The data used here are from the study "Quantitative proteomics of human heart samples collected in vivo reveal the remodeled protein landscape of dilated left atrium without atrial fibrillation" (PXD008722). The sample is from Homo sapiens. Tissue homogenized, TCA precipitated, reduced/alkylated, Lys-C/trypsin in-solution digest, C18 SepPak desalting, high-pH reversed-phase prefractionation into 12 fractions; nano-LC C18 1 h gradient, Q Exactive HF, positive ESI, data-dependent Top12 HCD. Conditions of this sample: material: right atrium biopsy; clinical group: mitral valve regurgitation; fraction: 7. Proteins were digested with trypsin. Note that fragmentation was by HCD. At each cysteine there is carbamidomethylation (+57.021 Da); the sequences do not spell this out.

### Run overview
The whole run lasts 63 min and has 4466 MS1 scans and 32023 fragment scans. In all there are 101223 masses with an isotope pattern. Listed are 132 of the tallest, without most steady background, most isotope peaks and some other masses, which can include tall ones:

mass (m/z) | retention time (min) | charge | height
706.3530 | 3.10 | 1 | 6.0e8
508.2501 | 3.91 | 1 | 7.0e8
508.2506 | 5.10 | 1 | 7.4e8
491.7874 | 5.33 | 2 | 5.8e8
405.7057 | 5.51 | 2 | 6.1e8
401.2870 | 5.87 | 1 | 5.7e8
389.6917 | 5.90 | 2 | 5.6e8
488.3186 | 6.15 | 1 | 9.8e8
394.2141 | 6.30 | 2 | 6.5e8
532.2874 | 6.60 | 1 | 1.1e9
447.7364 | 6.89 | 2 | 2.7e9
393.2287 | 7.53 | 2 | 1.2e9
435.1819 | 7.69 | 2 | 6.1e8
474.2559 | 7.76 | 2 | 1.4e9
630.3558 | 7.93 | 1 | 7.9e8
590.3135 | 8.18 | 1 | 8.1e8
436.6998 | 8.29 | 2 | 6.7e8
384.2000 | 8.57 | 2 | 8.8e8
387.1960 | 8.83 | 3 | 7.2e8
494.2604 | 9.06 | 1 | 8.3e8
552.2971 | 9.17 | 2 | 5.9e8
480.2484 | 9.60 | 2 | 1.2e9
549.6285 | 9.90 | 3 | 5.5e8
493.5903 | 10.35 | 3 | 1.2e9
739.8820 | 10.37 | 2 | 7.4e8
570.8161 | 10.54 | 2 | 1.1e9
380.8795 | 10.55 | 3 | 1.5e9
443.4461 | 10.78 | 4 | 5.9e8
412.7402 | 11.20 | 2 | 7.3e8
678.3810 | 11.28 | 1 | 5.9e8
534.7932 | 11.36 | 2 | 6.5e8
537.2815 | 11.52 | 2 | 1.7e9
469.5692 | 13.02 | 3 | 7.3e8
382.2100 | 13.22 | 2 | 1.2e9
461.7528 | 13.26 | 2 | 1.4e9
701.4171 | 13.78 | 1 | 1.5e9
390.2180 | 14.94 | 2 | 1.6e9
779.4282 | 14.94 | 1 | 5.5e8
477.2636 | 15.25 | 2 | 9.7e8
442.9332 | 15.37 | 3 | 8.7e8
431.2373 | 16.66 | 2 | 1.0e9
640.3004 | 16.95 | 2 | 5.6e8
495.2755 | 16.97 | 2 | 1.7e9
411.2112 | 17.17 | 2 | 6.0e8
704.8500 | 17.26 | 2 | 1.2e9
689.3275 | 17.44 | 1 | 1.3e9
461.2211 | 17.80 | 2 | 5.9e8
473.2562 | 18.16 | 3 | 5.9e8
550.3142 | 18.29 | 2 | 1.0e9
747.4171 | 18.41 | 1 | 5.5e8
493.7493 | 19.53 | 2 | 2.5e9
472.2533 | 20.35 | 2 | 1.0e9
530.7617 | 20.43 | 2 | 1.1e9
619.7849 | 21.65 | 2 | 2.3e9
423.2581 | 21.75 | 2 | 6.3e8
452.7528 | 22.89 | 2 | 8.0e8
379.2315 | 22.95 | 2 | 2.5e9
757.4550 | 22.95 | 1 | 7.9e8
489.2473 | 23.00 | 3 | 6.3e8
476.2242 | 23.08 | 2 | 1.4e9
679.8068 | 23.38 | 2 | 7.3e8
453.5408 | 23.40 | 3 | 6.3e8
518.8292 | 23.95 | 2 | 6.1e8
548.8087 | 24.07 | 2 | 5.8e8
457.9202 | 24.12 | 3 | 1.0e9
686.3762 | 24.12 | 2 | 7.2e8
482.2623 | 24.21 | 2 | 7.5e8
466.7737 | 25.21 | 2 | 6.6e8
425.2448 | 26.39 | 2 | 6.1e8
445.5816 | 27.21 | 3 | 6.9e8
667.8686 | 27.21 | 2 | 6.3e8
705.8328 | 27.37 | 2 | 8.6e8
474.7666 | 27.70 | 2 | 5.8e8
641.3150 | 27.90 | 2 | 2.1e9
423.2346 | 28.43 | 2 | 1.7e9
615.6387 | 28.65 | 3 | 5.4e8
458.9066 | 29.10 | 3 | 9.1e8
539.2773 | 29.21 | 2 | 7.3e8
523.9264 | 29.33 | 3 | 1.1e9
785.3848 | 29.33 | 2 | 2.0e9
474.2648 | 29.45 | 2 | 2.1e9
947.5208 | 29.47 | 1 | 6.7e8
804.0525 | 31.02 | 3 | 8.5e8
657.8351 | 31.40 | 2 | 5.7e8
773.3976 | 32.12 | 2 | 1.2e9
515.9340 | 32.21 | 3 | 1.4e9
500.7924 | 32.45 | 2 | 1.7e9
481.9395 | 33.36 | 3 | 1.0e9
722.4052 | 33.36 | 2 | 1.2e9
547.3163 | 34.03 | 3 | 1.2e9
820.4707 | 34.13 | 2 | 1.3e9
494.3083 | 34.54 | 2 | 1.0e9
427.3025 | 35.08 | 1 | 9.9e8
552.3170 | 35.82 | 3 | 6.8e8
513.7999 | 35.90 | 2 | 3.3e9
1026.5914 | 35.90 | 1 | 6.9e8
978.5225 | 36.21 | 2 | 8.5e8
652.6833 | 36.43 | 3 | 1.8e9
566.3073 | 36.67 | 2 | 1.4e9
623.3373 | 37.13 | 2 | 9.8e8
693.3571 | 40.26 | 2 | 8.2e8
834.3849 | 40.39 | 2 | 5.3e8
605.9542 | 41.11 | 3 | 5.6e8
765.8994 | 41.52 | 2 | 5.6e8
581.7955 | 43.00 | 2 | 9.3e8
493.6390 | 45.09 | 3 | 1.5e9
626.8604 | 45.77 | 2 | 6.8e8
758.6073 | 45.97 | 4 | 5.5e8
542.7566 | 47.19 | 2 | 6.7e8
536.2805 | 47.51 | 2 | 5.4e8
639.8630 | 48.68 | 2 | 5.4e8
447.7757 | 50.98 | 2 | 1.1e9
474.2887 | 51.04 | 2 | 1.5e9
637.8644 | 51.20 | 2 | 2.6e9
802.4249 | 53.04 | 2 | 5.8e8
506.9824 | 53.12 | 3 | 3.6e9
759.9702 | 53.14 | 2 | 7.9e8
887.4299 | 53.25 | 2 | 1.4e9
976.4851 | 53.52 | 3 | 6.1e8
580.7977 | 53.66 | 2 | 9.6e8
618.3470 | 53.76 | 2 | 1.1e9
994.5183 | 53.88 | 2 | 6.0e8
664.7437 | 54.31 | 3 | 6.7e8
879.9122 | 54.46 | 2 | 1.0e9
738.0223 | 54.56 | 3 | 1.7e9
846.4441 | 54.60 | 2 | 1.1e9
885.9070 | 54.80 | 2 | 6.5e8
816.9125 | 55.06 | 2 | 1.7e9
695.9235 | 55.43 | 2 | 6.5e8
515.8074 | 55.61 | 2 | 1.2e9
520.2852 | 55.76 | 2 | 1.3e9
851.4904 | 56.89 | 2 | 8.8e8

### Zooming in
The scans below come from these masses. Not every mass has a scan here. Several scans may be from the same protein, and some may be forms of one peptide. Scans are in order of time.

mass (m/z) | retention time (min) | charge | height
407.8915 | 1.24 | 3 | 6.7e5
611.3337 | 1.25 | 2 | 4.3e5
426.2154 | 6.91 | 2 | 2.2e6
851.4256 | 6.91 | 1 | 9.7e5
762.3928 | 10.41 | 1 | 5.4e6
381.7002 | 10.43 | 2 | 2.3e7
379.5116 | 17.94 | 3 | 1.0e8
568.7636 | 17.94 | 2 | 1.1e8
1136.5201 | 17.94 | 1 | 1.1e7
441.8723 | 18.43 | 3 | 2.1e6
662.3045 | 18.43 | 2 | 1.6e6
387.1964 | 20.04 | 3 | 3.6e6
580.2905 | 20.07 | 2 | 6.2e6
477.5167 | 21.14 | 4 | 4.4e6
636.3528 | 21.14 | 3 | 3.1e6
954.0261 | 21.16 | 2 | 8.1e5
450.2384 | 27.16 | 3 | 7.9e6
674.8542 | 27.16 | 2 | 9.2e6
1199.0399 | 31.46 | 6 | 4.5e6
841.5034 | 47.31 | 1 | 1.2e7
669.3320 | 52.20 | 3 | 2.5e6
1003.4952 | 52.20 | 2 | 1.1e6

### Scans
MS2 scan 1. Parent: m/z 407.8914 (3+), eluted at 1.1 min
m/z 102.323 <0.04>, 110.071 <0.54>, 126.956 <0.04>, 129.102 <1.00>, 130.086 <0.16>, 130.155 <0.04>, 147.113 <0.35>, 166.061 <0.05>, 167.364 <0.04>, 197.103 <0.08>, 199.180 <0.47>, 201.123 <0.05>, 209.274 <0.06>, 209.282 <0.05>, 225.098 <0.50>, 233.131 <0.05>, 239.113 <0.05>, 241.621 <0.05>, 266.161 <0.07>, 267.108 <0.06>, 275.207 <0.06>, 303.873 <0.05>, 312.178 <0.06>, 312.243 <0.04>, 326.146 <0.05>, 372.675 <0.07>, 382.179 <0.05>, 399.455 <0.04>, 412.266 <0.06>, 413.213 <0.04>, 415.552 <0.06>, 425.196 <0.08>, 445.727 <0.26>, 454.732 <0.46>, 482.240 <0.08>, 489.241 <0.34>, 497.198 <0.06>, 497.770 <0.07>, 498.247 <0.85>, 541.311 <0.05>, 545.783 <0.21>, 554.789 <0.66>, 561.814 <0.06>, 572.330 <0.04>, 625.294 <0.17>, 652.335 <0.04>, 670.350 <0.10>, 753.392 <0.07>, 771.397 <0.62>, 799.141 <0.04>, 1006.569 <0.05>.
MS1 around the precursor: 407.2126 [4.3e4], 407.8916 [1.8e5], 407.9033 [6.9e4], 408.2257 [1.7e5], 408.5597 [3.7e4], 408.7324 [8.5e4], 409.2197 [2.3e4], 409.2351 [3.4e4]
Match: ILSHTEEHKK 99%
Protein: Very-long-chain (3R)-3-hydroxyacyl-CoA dehydratase 2 (HACD2, Q6Y1H2)
Marked peaks: y1 (147.11); y2 (275.21); y3 (412.27); y4 (541.31); y5 (670.35); y6 (771.40); y7 2+ (454.73); y8 2+ (498.25); y9 2+ (554.79); y1-H2O (129.10); y1-NH3 (130.09); y5-H2O (652.34); y6-H2O (753.39); y7-H2O 2+ (445.73); y8-H2O 2+ (489.24); y9-H2O 2+ (545.78); a2 (199.18); int(SH-CO) (197.10); int(LS) (201.12); int(SH) (225.10); int(HT) (239.11); int(HK) (266.16); int(EH) (267.11); int(SHT) (326.15); int(HTEE) (497.20); immonium H (110.07)

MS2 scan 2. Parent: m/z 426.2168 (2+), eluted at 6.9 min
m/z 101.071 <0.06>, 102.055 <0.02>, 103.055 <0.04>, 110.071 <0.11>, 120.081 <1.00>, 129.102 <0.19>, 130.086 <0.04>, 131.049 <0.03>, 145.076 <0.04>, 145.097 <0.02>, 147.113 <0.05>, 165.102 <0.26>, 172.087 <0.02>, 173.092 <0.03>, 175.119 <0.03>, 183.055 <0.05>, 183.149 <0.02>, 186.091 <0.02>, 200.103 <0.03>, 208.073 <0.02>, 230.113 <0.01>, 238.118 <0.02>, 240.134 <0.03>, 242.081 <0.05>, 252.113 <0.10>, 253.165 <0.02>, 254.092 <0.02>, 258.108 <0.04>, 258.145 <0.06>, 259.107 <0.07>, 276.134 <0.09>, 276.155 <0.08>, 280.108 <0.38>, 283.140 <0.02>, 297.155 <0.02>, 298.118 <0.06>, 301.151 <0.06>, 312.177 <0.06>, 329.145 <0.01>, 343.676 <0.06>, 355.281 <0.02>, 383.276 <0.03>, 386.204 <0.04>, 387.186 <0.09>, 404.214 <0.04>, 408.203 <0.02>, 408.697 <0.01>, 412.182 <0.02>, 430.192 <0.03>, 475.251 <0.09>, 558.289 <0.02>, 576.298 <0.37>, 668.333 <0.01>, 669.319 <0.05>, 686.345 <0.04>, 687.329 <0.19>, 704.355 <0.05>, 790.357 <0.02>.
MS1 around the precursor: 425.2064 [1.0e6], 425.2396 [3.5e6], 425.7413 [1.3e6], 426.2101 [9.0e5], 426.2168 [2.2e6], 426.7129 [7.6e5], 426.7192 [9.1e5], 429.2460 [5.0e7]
Match: FQTAQEK 99%
Protein: Ribosomal protein uL3-like (RPL3L, Q92901)
Marked peaks: y1 (147.11); y2 (276.16); y3 (404.21); y4 (475.25); y5 (576.30); y6 (704.36); b2 (276.13); y1-H2O (129.10); y1-NH3 (130.09); y2-H2O (258.15); y3-H2O (386.20); y3-NH3 (387.19); y5-H2O (558.29); y6-H2O (686.35); y6-NH3 (687.33); y6-H2O 2+ (343.68); b2-NH3 (259.11); int(TA-CO) (145.10); int(TA) (173.09); int(AQ) (200.10); int(QT) (230.11); int(QE) (258.11); int(QTA-H2O) (283.14); int(QTA) (301.15); int(AQE) (329.15); int(TAQE) (430.19); immonium Q (101.07); immonium E (102.06); immonium F (120.08)

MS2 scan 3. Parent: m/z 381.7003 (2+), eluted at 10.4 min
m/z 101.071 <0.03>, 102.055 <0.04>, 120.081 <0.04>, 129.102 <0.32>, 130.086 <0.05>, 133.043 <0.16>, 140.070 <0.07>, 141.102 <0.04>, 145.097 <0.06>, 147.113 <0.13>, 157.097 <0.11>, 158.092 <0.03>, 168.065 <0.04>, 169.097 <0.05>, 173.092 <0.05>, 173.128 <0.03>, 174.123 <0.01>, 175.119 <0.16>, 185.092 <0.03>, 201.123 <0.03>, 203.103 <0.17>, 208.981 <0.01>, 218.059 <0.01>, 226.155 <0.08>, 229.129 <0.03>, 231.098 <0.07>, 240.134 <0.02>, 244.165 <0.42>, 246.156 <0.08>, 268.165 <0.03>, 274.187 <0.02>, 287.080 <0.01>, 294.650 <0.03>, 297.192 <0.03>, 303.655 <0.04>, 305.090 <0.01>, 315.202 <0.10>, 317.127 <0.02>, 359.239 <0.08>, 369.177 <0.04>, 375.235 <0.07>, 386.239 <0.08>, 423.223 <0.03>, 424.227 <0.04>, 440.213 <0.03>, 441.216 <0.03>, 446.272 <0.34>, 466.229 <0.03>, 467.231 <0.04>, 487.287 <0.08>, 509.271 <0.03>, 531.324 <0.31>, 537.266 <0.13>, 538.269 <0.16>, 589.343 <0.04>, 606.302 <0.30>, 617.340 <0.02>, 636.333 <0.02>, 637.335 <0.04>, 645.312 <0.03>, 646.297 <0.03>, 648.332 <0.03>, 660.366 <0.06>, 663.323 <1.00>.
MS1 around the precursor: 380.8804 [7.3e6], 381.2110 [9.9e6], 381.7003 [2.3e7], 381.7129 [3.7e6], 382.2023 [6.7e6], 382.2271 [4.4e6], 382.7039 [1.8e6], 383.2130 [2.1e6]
Match: VGCSIAR 99%
Protein: Ribosomal protein uL3-like (RPL3L, Q92901)
Marked peaks: y1 (175.12); y2 (246.16); y3 (359.24); y4 (446.27); y5 (606.30); y5 2+ (303.66); y6 (663.32); b2 (157.10); b3 (317.13); y1-NH3 (158.09); y2-NH3 (229.13); y5-H2O 2+ (294.65); y6-H2O (645.31); y6-NH3 (646.30); a2 (129.10); int(SI-CO) (173.13); int(SI) (201.12); int(GC) (218.06); int(GCS-H2O) (287.08); int(GCS) (305.09); immonium C(cam) (133.04)

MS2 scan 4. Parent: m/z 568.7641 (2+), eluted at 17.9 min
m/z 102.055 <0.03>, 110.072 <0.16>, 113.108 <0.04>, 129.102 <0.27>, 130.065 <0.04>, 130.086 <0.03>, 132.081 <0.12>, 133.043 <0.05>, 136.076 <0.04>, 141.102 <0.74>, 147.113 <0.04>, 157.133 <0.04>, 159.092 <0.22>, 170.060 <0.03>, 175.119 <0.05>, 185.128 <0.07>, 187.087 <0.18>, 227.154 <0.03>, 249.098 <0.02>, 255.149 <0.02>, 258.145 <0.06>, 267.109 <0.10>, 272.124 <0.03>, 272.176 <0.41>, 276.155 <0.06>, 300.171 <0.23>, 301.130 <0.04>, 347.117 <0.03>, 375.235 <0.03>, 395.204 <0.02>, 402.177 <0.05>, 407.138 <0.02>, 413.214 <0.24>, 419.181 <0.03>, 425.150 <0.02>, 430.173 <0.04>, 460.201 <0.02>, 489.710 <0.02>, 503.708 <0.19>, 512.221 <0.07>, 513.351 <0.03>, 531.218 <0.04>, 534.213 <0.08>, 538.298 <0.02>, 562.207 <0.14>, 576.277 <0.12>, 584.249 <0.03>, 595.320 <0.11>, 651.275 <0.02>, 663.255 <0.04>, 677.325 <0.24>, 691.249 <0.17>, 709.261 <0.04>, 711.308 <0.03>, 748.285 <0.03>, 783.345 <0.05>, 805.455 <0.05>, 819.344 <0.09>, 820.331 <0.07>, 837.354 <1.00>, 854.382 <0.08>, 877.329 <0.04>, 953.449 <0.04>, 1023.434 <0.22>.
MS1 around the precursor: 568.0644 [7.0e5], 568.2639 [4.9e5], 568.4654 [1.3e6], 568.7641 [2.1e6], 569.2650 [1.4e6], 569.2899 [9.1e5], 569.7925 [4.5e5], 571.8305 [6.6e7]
Match: LWCTYHEK 99%
Protein: Aldo-keto reductase family 1 member B1 (AKR1B1, P15121)
Marked peaks: y1 (147.11); y2 (276.16); y3 (413.21); y4 (576.28); y5 (677.33); y6 (837.35); y6 2+ (419.18); y7 (1023.43); y7 2+ (512.22); b2 (300.17); b3 (460.20); y1-H2O (129.10); y1-NH3 (130.09); y2-H2O (258.15); y3-H2O (395.20); y6-H2O (819.34); y6-NH3 (820.33); y7-NH3 2+ (503.71); a2 (272.18); int(HE-H2O) (249.10); int(HE) (267.11); int(YH) (301.13); int(WC) (347.12); int(TYH) (402.18); int(CTY-H2O) (407.14); int(CTY) (425.15); int(YHE) (430.17); int(TYHE) (531.22); int(CTYH) (562.21); immonium E (102.06); immonium H (110.07); immonium C(cam) (133.04); immonium Y (136.08); immonium W (159.09)
Another precursor seems to contribute: IAVAAQNCYK [z=2] - b2 (185.13); y4 (584.25); y6 (783.35); y7 (854.38); y8 (953.45)

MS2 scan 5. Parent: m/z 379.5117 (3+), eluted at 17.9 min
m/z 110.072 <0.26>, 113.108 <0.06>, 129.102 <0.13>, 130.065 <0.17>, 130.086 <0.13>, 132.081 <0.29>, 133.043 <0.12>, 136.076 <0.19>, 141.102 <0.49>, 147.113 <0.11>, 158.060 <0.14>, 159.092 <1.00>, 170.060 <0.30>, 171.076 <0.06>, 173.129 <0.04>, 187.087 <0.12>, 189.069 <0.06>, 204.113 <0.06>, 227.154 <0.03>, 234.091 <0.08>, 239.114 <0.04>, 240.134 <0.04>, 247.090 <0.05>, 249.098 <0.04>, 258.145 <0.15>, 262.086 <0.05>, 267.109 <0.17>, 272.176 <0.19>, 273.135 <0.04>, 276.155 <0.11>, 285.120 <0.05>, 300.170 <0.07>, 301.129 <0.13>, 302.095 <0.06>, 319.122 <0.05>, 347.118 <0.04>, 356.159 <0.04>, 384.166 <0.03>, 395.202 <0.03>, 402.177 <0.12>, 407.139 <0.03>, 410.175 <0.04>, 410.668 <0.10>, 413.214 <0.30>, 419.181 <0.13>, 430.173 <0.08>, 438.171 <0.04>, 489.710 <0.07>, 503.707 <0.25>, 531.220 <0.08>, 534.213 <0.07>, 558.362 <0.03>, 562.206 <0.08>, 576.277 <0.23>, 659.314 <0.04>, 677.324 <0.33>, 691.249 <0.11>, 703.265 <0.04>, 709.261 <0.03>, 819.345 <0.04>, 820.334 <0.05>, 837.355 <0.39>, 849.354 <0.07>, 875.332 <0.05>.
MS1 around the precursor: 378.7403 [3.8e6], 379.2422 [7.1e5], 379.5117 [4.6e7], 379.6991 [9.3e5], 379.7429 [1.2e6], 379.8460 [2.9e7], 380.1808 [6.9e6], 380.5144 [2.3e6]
The same neutral mass as scan 4, at another charge and at about the same time. Shared peaks include that scan's b2, y1, y2, y3, y4, y5, y6 and y6 2+.
Match: LWCTYHEK 99%
Protein: Aldo-keto reductase family 1 member B1 (AKR1B1, P15121)
Marked peaks: y1 (147.11); y2 (276.16); y3 (413.21); y4 (576.28); y5 (677.32); y6 (837.36); y6 2+ (419.18); b2 (300.17); y1-H2O (129.10); y1-NH3 (130.09); y2-H2O (258.15); y3-H2O (395.20); y5-H2O (659.31); y6-H2O (819.35); y6-NH3 (820.33); y6-H2O 2+ (410.18); y6-NH3 2+ (410.67); y7-NH3 2+ (503.71); a2 (272.18); int(CT-CO) (234.09); int(HE-CO) (239.11); int(HE-H2O) (249.10); int(CT) (262.09); int(HE) (267.11); int(YH-CO) (273.14); int(YH) (301.13); int(WC-CO) (319.12); int(WC) (347.12); int(TYH-H2O) (384.17); int(TYH) (402.18); int(YHE) (430.17); int(TYHE) (531.22); int(CTYH) (562.21); immonium H (110.07); immonium C(cam) (133.04); immonium Y (136.08); immonium W (159.09)

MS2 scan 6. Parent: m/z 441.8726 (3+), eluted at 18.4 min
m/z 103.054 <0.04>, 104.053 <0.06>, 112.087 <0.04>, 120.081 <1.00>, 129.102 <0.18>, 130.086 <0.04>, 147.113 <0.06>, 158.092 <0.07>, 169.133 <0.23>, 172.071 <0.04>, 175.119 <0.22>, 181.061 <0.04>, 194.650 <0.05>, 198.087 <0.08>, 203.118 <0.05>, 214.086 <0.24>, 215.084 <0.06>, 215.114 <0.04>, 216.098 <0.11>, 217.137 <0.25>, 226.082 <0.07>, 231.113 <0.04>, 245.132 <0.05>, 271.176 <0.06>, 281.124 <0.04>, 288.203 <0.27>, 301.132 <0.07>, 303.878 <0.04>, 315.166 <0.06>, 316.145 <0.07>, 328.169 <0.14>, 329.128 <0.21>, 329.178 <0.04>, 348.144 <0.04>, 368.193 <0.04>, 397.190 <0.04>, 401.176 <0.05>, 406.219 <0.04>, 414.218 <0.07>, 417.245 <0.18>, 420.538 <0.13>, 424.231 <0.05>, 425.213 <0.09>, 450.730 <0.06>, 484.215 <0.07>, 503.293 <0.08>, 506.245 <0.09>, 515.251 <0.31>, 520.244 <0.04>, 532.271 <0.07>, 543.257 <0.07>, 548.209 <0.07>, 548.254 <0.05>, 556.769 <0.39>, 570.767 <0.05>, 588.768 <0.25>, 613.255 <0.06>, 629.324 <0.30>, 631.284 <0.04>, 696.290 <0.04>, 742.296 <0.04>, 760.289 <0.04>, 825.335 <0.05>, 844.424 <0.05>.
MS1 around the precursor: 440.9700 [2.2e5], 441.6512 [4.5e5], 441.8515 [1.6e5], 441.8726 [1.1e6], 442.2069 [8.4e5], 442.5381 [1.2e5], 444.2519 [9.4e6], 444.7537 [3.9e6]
Match: FM[Oxidation]ERDPDELR 99%
Protein: Ubiquitin carboxyl-terminal hydrolase isozyme L3 (UCHL3, P15374)
Marked peaks: y1 (175.12); y2 (288.20); y3 (417.25); y4 (532.27); y5 (629.32); y5 2+ (315.17); y7 2+ (450.73); y8 2+ (515.25); y9 2+ (588.77); b5 2+ (348.14); y1-NH3 (158.09); y2-NH3 (271.18); y8-H2O 2+ (506.25); y9-CH4SO 2+ (556.77); b2-CH4SO (231.11); b5-CH4SO (631.28); prec-CH4SO 3+ (420.54); int(ERD) (401.18); int(RDPD) (484.22); int(M[Oxidation]ERD) (548.21); immonium M (104.05); immonium R-NH3 (112.09); immonium F (120.08)

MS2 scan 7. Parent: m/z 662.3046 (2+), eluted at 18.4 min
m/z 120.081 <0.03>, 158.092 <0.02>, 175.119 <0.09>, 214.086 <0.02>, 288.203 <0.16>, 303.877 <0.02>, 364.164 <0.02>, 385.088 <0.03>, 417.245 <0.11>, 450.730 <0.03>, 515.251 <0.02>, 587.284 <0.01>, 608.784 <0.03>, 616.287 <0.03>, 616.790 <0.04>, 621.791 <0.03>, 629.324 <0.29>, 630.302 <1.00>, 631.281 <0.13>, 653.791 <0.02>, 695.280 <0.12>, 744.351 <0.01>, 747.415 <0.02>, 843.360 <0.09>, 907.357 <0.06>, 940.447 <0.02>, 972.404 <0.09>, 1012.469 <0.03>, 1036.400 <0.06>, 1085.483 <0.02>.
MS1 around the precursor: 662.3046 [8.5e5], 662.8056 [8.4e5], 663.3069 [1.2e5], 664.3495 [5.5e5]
Same neutral mass as scan 6, at another charge and at about the same time. The peaks in common include scan 6's y1, y2, y3, y5, y7 2+ and y8 2+.
Match: FM[Oxidation]ERDPDELR 99%
Protein: Ubiquitin carboxyl-terminal hydrolase isozyme L3 (UCHL3, P15374)
Marked peaks: y1 (175.12); y2 (288.20); y3 (417.25); y5 (629.32); y6 (744.35); y7 2+ (450.73); y8 2+ (515.25); b5 (695.28); b7 (907.36); b8 (1036.40); y1-NH3 (158.09); y6-NH3 2+ (364.16); y8-NH3 (1012.47); b5-CH4SO (631.28); b7-CH4SO (843.36); b8-CH4SO (972.40); b9-CH4SO (1085.48); prec-CH4SO 2+ (630.30); prec-NH3 2+ (653.79); immonium F (120.08)

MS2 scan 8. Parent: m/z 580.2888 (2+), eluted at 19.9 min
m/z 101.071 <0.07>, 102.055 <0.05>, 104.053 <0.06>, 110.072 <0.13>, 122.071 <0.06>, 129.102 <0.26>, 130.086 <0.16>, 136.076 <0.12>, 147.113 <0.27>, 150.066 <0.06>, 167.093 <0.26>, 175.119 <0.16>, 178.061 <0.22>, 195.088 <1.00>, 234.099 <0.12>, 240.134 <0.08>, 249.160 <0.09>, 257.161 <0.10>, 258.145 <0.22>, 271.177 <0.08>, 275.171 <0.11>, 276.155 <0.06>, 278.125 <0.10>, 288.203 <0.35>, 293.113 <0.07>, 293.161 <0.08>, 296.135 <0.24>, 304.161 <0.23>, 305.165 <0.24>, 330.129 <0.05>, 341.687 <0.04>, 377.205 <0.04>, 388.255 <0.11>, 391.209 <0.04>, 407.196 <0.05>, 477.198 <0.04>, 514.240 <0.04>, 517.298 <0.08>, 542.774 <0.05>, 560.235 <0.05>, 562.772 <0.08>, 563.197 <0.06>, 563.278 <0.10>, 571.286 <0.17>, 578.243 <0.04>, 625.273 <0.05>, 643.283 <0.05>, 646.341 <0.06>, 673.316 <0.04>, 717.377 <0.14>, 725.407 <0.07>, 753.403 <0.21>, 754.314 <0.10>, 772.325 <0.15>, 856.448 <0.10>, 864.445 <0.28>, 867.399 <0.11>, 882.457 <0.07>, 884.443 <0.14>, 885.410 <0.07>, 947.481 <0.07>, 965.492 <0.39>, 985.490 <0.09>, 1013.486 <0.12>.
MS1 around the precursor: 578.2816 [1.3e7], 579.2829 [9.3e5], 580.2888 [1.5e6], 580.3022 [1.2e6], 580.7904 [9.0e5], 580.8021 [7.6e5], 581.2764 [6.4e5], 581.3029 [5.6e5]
Match: GHTFAEELQK 99%
Protein: Corrinoid adenosyltransferase MMAB (MMAB, Q96EY8)
Marked peaks: y1 (147.11); y2 (275.17); y3 (388.26); y4 (517.30); y5 (646.34); y6 (717.38); y7 (864.45); y8 (965.49); b2 (195.09); b3 (296.14); b5 (514.24); b6 (643.28); b7 (772.33); b8 (885.41); y1-H2O (129.10); y1-NH3 (130.09); y2-H2O (257.16); y2-NH3 (258.15); y8-H2O (947.48); y9-H2O 2+ (542.77); b3-H2O (278.13); b6-H2O (625.27); b7-H2O (754.31); b8-H2O (867.40); a2 (167.09); prec-H2O 2+ (571.29); int(AEE) (330.13); int(FAEE) (477.20); immonium Q (101.07); immonium E (102.06); immonium H (110.07)
Another precursor seems to contribute: RFSPPPAMEK [z=2] - y2 (276.16); b3 (391.21); y3 (407.20); b7 (753.40); b8 (884.44); b9 (1013.49)

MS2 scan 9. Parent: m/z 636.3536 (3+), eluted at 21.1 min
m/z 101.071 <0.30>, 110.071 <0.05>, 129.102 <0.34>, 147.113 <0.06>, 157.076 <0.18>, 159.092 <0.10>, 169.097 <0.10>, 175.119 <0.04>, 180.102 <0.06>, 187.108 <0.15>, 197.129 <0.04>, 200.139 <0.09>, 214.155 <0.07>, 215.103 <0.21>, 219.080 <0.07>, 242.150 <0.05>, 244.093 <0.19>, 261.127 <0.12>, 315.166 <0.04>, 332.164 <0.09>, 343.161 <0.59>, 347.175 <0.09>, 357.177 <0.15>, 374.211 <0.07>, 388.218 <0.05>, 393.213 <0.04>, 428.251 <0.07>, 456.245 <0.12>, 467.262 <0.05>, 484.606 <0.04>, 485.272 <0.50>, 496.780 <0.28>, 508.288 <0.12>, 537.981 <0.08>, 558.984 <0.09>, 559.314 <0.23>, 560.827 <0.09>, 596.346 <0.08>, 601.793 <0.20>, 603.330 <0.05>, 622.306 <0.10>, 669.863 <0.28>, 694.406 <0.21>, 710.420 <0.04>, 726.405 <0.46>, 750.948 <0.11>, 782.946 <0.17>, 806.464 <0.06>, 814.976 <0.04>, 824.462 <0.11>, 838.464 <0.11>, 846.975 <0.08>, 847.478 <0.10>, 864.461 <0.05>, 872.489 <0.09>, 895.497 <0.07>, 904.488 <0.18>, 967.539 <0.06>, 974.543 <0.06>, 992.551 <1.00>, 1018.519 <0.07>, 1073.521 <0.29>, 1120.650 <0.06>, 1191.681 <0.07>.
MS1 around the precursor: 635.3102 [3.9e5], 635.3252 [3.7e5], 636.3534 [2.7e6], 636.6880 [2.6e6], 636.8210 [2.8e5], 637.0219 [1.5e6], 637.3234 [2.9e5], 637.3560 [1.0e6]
Match: VDQIIM[Oxidation]AKPAGGPKPPSGK 99%
Protein: T-complex protein 1 subunit theta (CCT8, P50990)
Marked peaks: y1 (147.11); y4 (388.22); y5 (485.27); y7 (710.42); y9 (824.46); y10 (895.50); y11 (992.55); y11 2+ (496.78); y12 (1120.65); y12 2+ (560.83); y13 (1191.68); y13 2+ (596.35); y14 2+ (669.86); y15 2+ (726.41); y16 2+ (782.95); y17 2+ (846.98); y18 2+ (904.49); y18 3+ (603.33); b2 (215.10); b3 (343.16); b4 (456.25); y1-H2O (129.10); y5-H2O (467.26); y11-H2O (974.54); y15-CH4SO 2+ (694.41); y16-CH4SO 2+ (750.95); y17-CH4SO 2+ (814.98); y17-NH3 2+ (838.46); y18-CH4SO 2+ (872.49); a2 (187.11); a3 (315.17); a4 (428.25); int(PA) (169.10); int(AK) (200.14); int(QI-CO) (214.16); int(M[Oxidation]A) (219.08); int(QI) (242.15); int(DQ) (244.09); int(IM[Oxidation]) (261.13); int(IM[Oxidation]A) (332.16); int(M[Oxidation]AK) (347.18); int(DQI) (357.18); int(IIM[Oxidation]) (374.21); int(PAGGPK) (508.29); immonium Q (101.07); y17 2+ isotope (847.48)

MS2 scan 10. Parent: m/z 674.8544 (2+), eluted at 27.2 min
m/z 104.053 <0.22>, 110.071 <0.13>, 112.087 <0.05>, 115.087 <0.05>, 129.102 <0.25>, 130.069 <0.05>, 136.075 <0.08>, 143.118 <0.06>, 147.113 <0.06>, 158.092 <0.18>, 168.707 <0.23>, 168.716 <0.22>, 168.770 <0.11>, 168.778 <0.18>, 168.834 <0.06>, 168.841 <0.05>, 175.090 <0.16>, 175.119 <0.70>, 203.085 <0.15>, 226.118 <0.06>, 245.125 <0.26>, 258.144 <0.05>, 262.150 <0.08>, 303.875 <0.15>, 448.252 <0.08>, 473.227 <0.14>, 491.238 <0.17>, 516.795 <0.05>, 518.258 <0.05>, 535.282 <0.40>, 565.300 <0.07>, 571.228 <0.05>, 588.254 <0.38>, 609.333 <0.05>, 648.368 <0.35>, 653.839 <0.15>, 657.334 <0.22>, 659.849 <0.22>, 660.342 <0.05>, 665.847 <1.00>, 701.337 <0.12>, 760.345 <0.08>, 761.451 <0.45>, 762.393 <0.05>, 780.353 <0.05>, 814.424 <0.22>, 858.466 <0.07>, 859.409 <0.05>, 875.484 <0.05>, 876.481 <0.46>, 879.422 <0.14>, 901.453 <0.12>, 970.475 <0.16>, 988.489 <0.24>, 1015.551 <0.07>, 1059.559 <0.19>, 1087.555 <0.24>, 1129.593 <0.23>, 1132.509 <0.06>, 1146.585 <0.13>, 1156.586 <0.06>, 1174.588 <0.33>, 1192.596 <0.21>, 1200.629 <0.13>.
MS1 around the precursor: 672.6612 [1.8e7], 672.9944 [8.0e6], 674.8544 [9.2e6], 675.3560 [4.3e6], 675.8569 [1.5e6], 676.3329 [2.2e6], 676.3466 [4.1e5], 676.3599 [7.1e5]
Match: MANRDLLSSVSR 99%
Protein: Annexin A7 (ANXA7, P20073)
Marked peaks: y1 (175.12); y2 (262.15); y4 (448.25); y5 (535.28); y6 (648.37); y7 (761.45); y8 (876.48); y9 2+ (516.80); y11 2+ (609.33); b2 (203.09); b4 (473.23); b5 (588.25); b6 (701.34); b7 (814.42); b8 (901.45); b9 (988.49); b10 (1087.56); b11 (1174.59); y1-NH3 (158.09); y2-NH3 (245.13); y5-NH3 (518.26); y8-H2O (858.47); y9-NH3 (1015.55); y10-NH3 (1129.59); y10-NH3 2+ (565.30); y11-NH3 (1200.63); b5-NH3 (571.23); b9-H2O (970.48); b11-H2O (1156.59); a2 (175.09); a10 (1059.56); a11 (1146.59); prec-H2O 2+ (665.85); immonium M (104.05); immonium R-NH3 (112.09)

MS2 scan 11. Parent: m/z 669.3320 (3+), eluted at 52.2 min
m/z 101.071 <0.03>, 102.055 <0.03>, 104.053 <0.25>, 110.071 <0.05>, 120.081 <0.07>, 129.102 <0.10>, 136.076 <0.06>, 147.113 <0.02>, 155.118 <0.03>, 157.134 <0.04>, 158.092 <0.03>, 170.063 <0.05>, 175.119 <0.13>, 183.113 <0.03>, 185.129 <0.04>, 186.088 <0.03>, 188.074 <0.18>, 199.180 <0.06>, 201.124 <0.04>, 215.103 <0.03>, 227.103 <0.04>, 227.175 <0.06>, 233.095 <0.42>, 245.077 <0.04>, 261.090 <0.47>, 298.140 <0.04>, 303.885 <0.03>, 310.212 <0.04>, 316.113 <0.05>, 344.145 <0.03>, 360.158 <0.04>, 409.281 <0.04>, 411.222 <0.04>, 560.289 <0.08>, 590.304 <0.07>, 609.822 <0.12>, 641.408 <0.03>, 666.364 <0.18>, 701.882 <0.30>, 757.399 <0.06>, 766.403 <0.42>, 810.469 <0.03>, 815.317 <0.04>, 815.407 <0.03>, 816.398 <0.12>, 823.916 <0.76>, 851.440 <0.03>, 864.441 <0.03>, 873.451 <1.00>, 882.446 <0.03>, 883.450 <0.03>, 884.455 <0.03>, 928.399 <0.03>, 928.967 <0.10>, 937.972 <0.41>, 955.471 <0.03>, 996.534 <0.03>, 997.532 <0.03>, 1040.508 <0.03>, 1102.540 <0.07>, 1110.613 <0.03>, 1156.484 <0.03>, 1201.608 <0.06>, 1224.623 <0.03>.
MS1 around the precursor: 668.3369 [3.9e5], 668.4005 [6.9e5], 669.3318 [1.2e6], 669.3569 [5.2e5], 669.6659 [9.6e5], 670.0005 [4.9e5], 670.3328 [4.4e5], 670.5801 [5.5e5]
Match: MEVDEALVFRPEWTQR 99%
Protein: EPM2A-interacting protein 1 (EPM2AIP1, Q7L775)
Marked peaks: y1 (175.12); y4 (590.30); y6 (816.40); y8 2+ (560.29); y9 2+ (609.82); y10 2+ (666.36); y11 2+ (701.88); y12 2+ (766.40); y13 2+ (823.92); y14 2+ (873.45); y15 2+ (937.97); b2 (261.09); b3 (360.16); y1-NH3 (158.09); y7-NH3 (955.47); y8-NH3 (1102.54); y9-NH3 (1201.61); y12-H2O 2+ (757.40); y13-NH3 2+ (815.41); y14-H2O 2+ (864.44); y15-H2O 2+ (928.97); a2 (233.10); int(AL-CO) (157.13); int(AL) (185.13); int(VD) (215.10); int(PE) (227.10); int(DE) (245.08); int(DEA) (316.11); int(EVD) (344.15); immonium Q (101.07); immonium E (102.06); immonium M (104.05); immonium F (120.08)

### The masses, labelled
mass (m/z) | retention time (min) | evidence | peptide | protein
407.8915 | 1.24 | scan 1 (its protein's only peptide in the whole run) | ILSHTEEHKK | HACD2 (rests on one peptide)
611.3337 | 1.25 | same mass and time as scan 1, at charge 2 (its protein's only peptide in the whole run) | ILSHTEEHKK | HACD2 (rests on one peptide)
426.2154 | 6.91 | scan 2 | FQTAQEK | RPL3L
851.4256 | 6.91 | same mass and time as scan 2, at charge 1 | FQTAQEK | RPL3L
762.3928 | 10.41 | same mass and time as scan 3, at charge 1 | VGCSIAR | RPL3L
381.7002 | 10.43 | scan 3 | VGCSIAR | RPL3L
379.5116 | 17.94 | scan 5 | LWCTYHEK | AKR1B1
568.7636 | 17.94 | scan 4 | LWCTYHEK | AKR1B1
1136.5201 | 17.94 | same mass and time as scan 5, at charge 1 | LWCTYHEK | AKR1B1
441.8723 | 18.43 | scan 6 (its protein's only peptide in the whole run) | FM[Oxidation]ERDPDELR | UCHL3 (rests on one peptide)
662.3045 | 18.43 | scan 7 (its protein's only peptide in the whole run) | FM[Oxidation]ERDPDELR | UCHL3 (rests on one peptide)
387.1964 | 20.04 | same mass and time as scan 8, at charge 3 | GHTFAEELQK | MMAB
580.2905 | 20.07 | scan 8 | GHTFAEELQK | MMAB
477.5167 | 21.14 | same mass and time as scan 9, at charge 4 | VDQIIM[Oxidation]AKPAGGPKPPSGK | CCT8
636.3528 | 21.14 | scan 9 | VDQIIM[Oxidation]AKPAGGPKPPSGK | CCT8
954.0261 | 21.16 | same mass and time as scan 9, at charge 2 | VDQIIM[Oxidation]AKPAGGPKPPSGK | CCT8
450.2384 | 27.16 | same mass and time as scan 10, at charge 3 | MANRDLLSSVSR | ANXA7
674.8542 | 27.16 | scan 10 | MANRDLLSSVSR | ANXA7
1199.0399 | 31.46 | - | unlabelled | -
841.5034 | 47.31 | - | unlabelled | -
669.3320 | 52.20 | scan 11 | MEVDEALVFRPEWTQR | EPM2AIP1
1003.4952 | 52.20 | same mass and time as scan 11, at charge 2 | MEVDEALVFRPEWTQR | EPM2AIP1

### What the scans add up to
- Scans 2 and 3: 2 peptides of Ribosomal protein uL3-like (RPL3L, Q92901). These scans cover residues 262-268 and 379-385 of its 407 residues.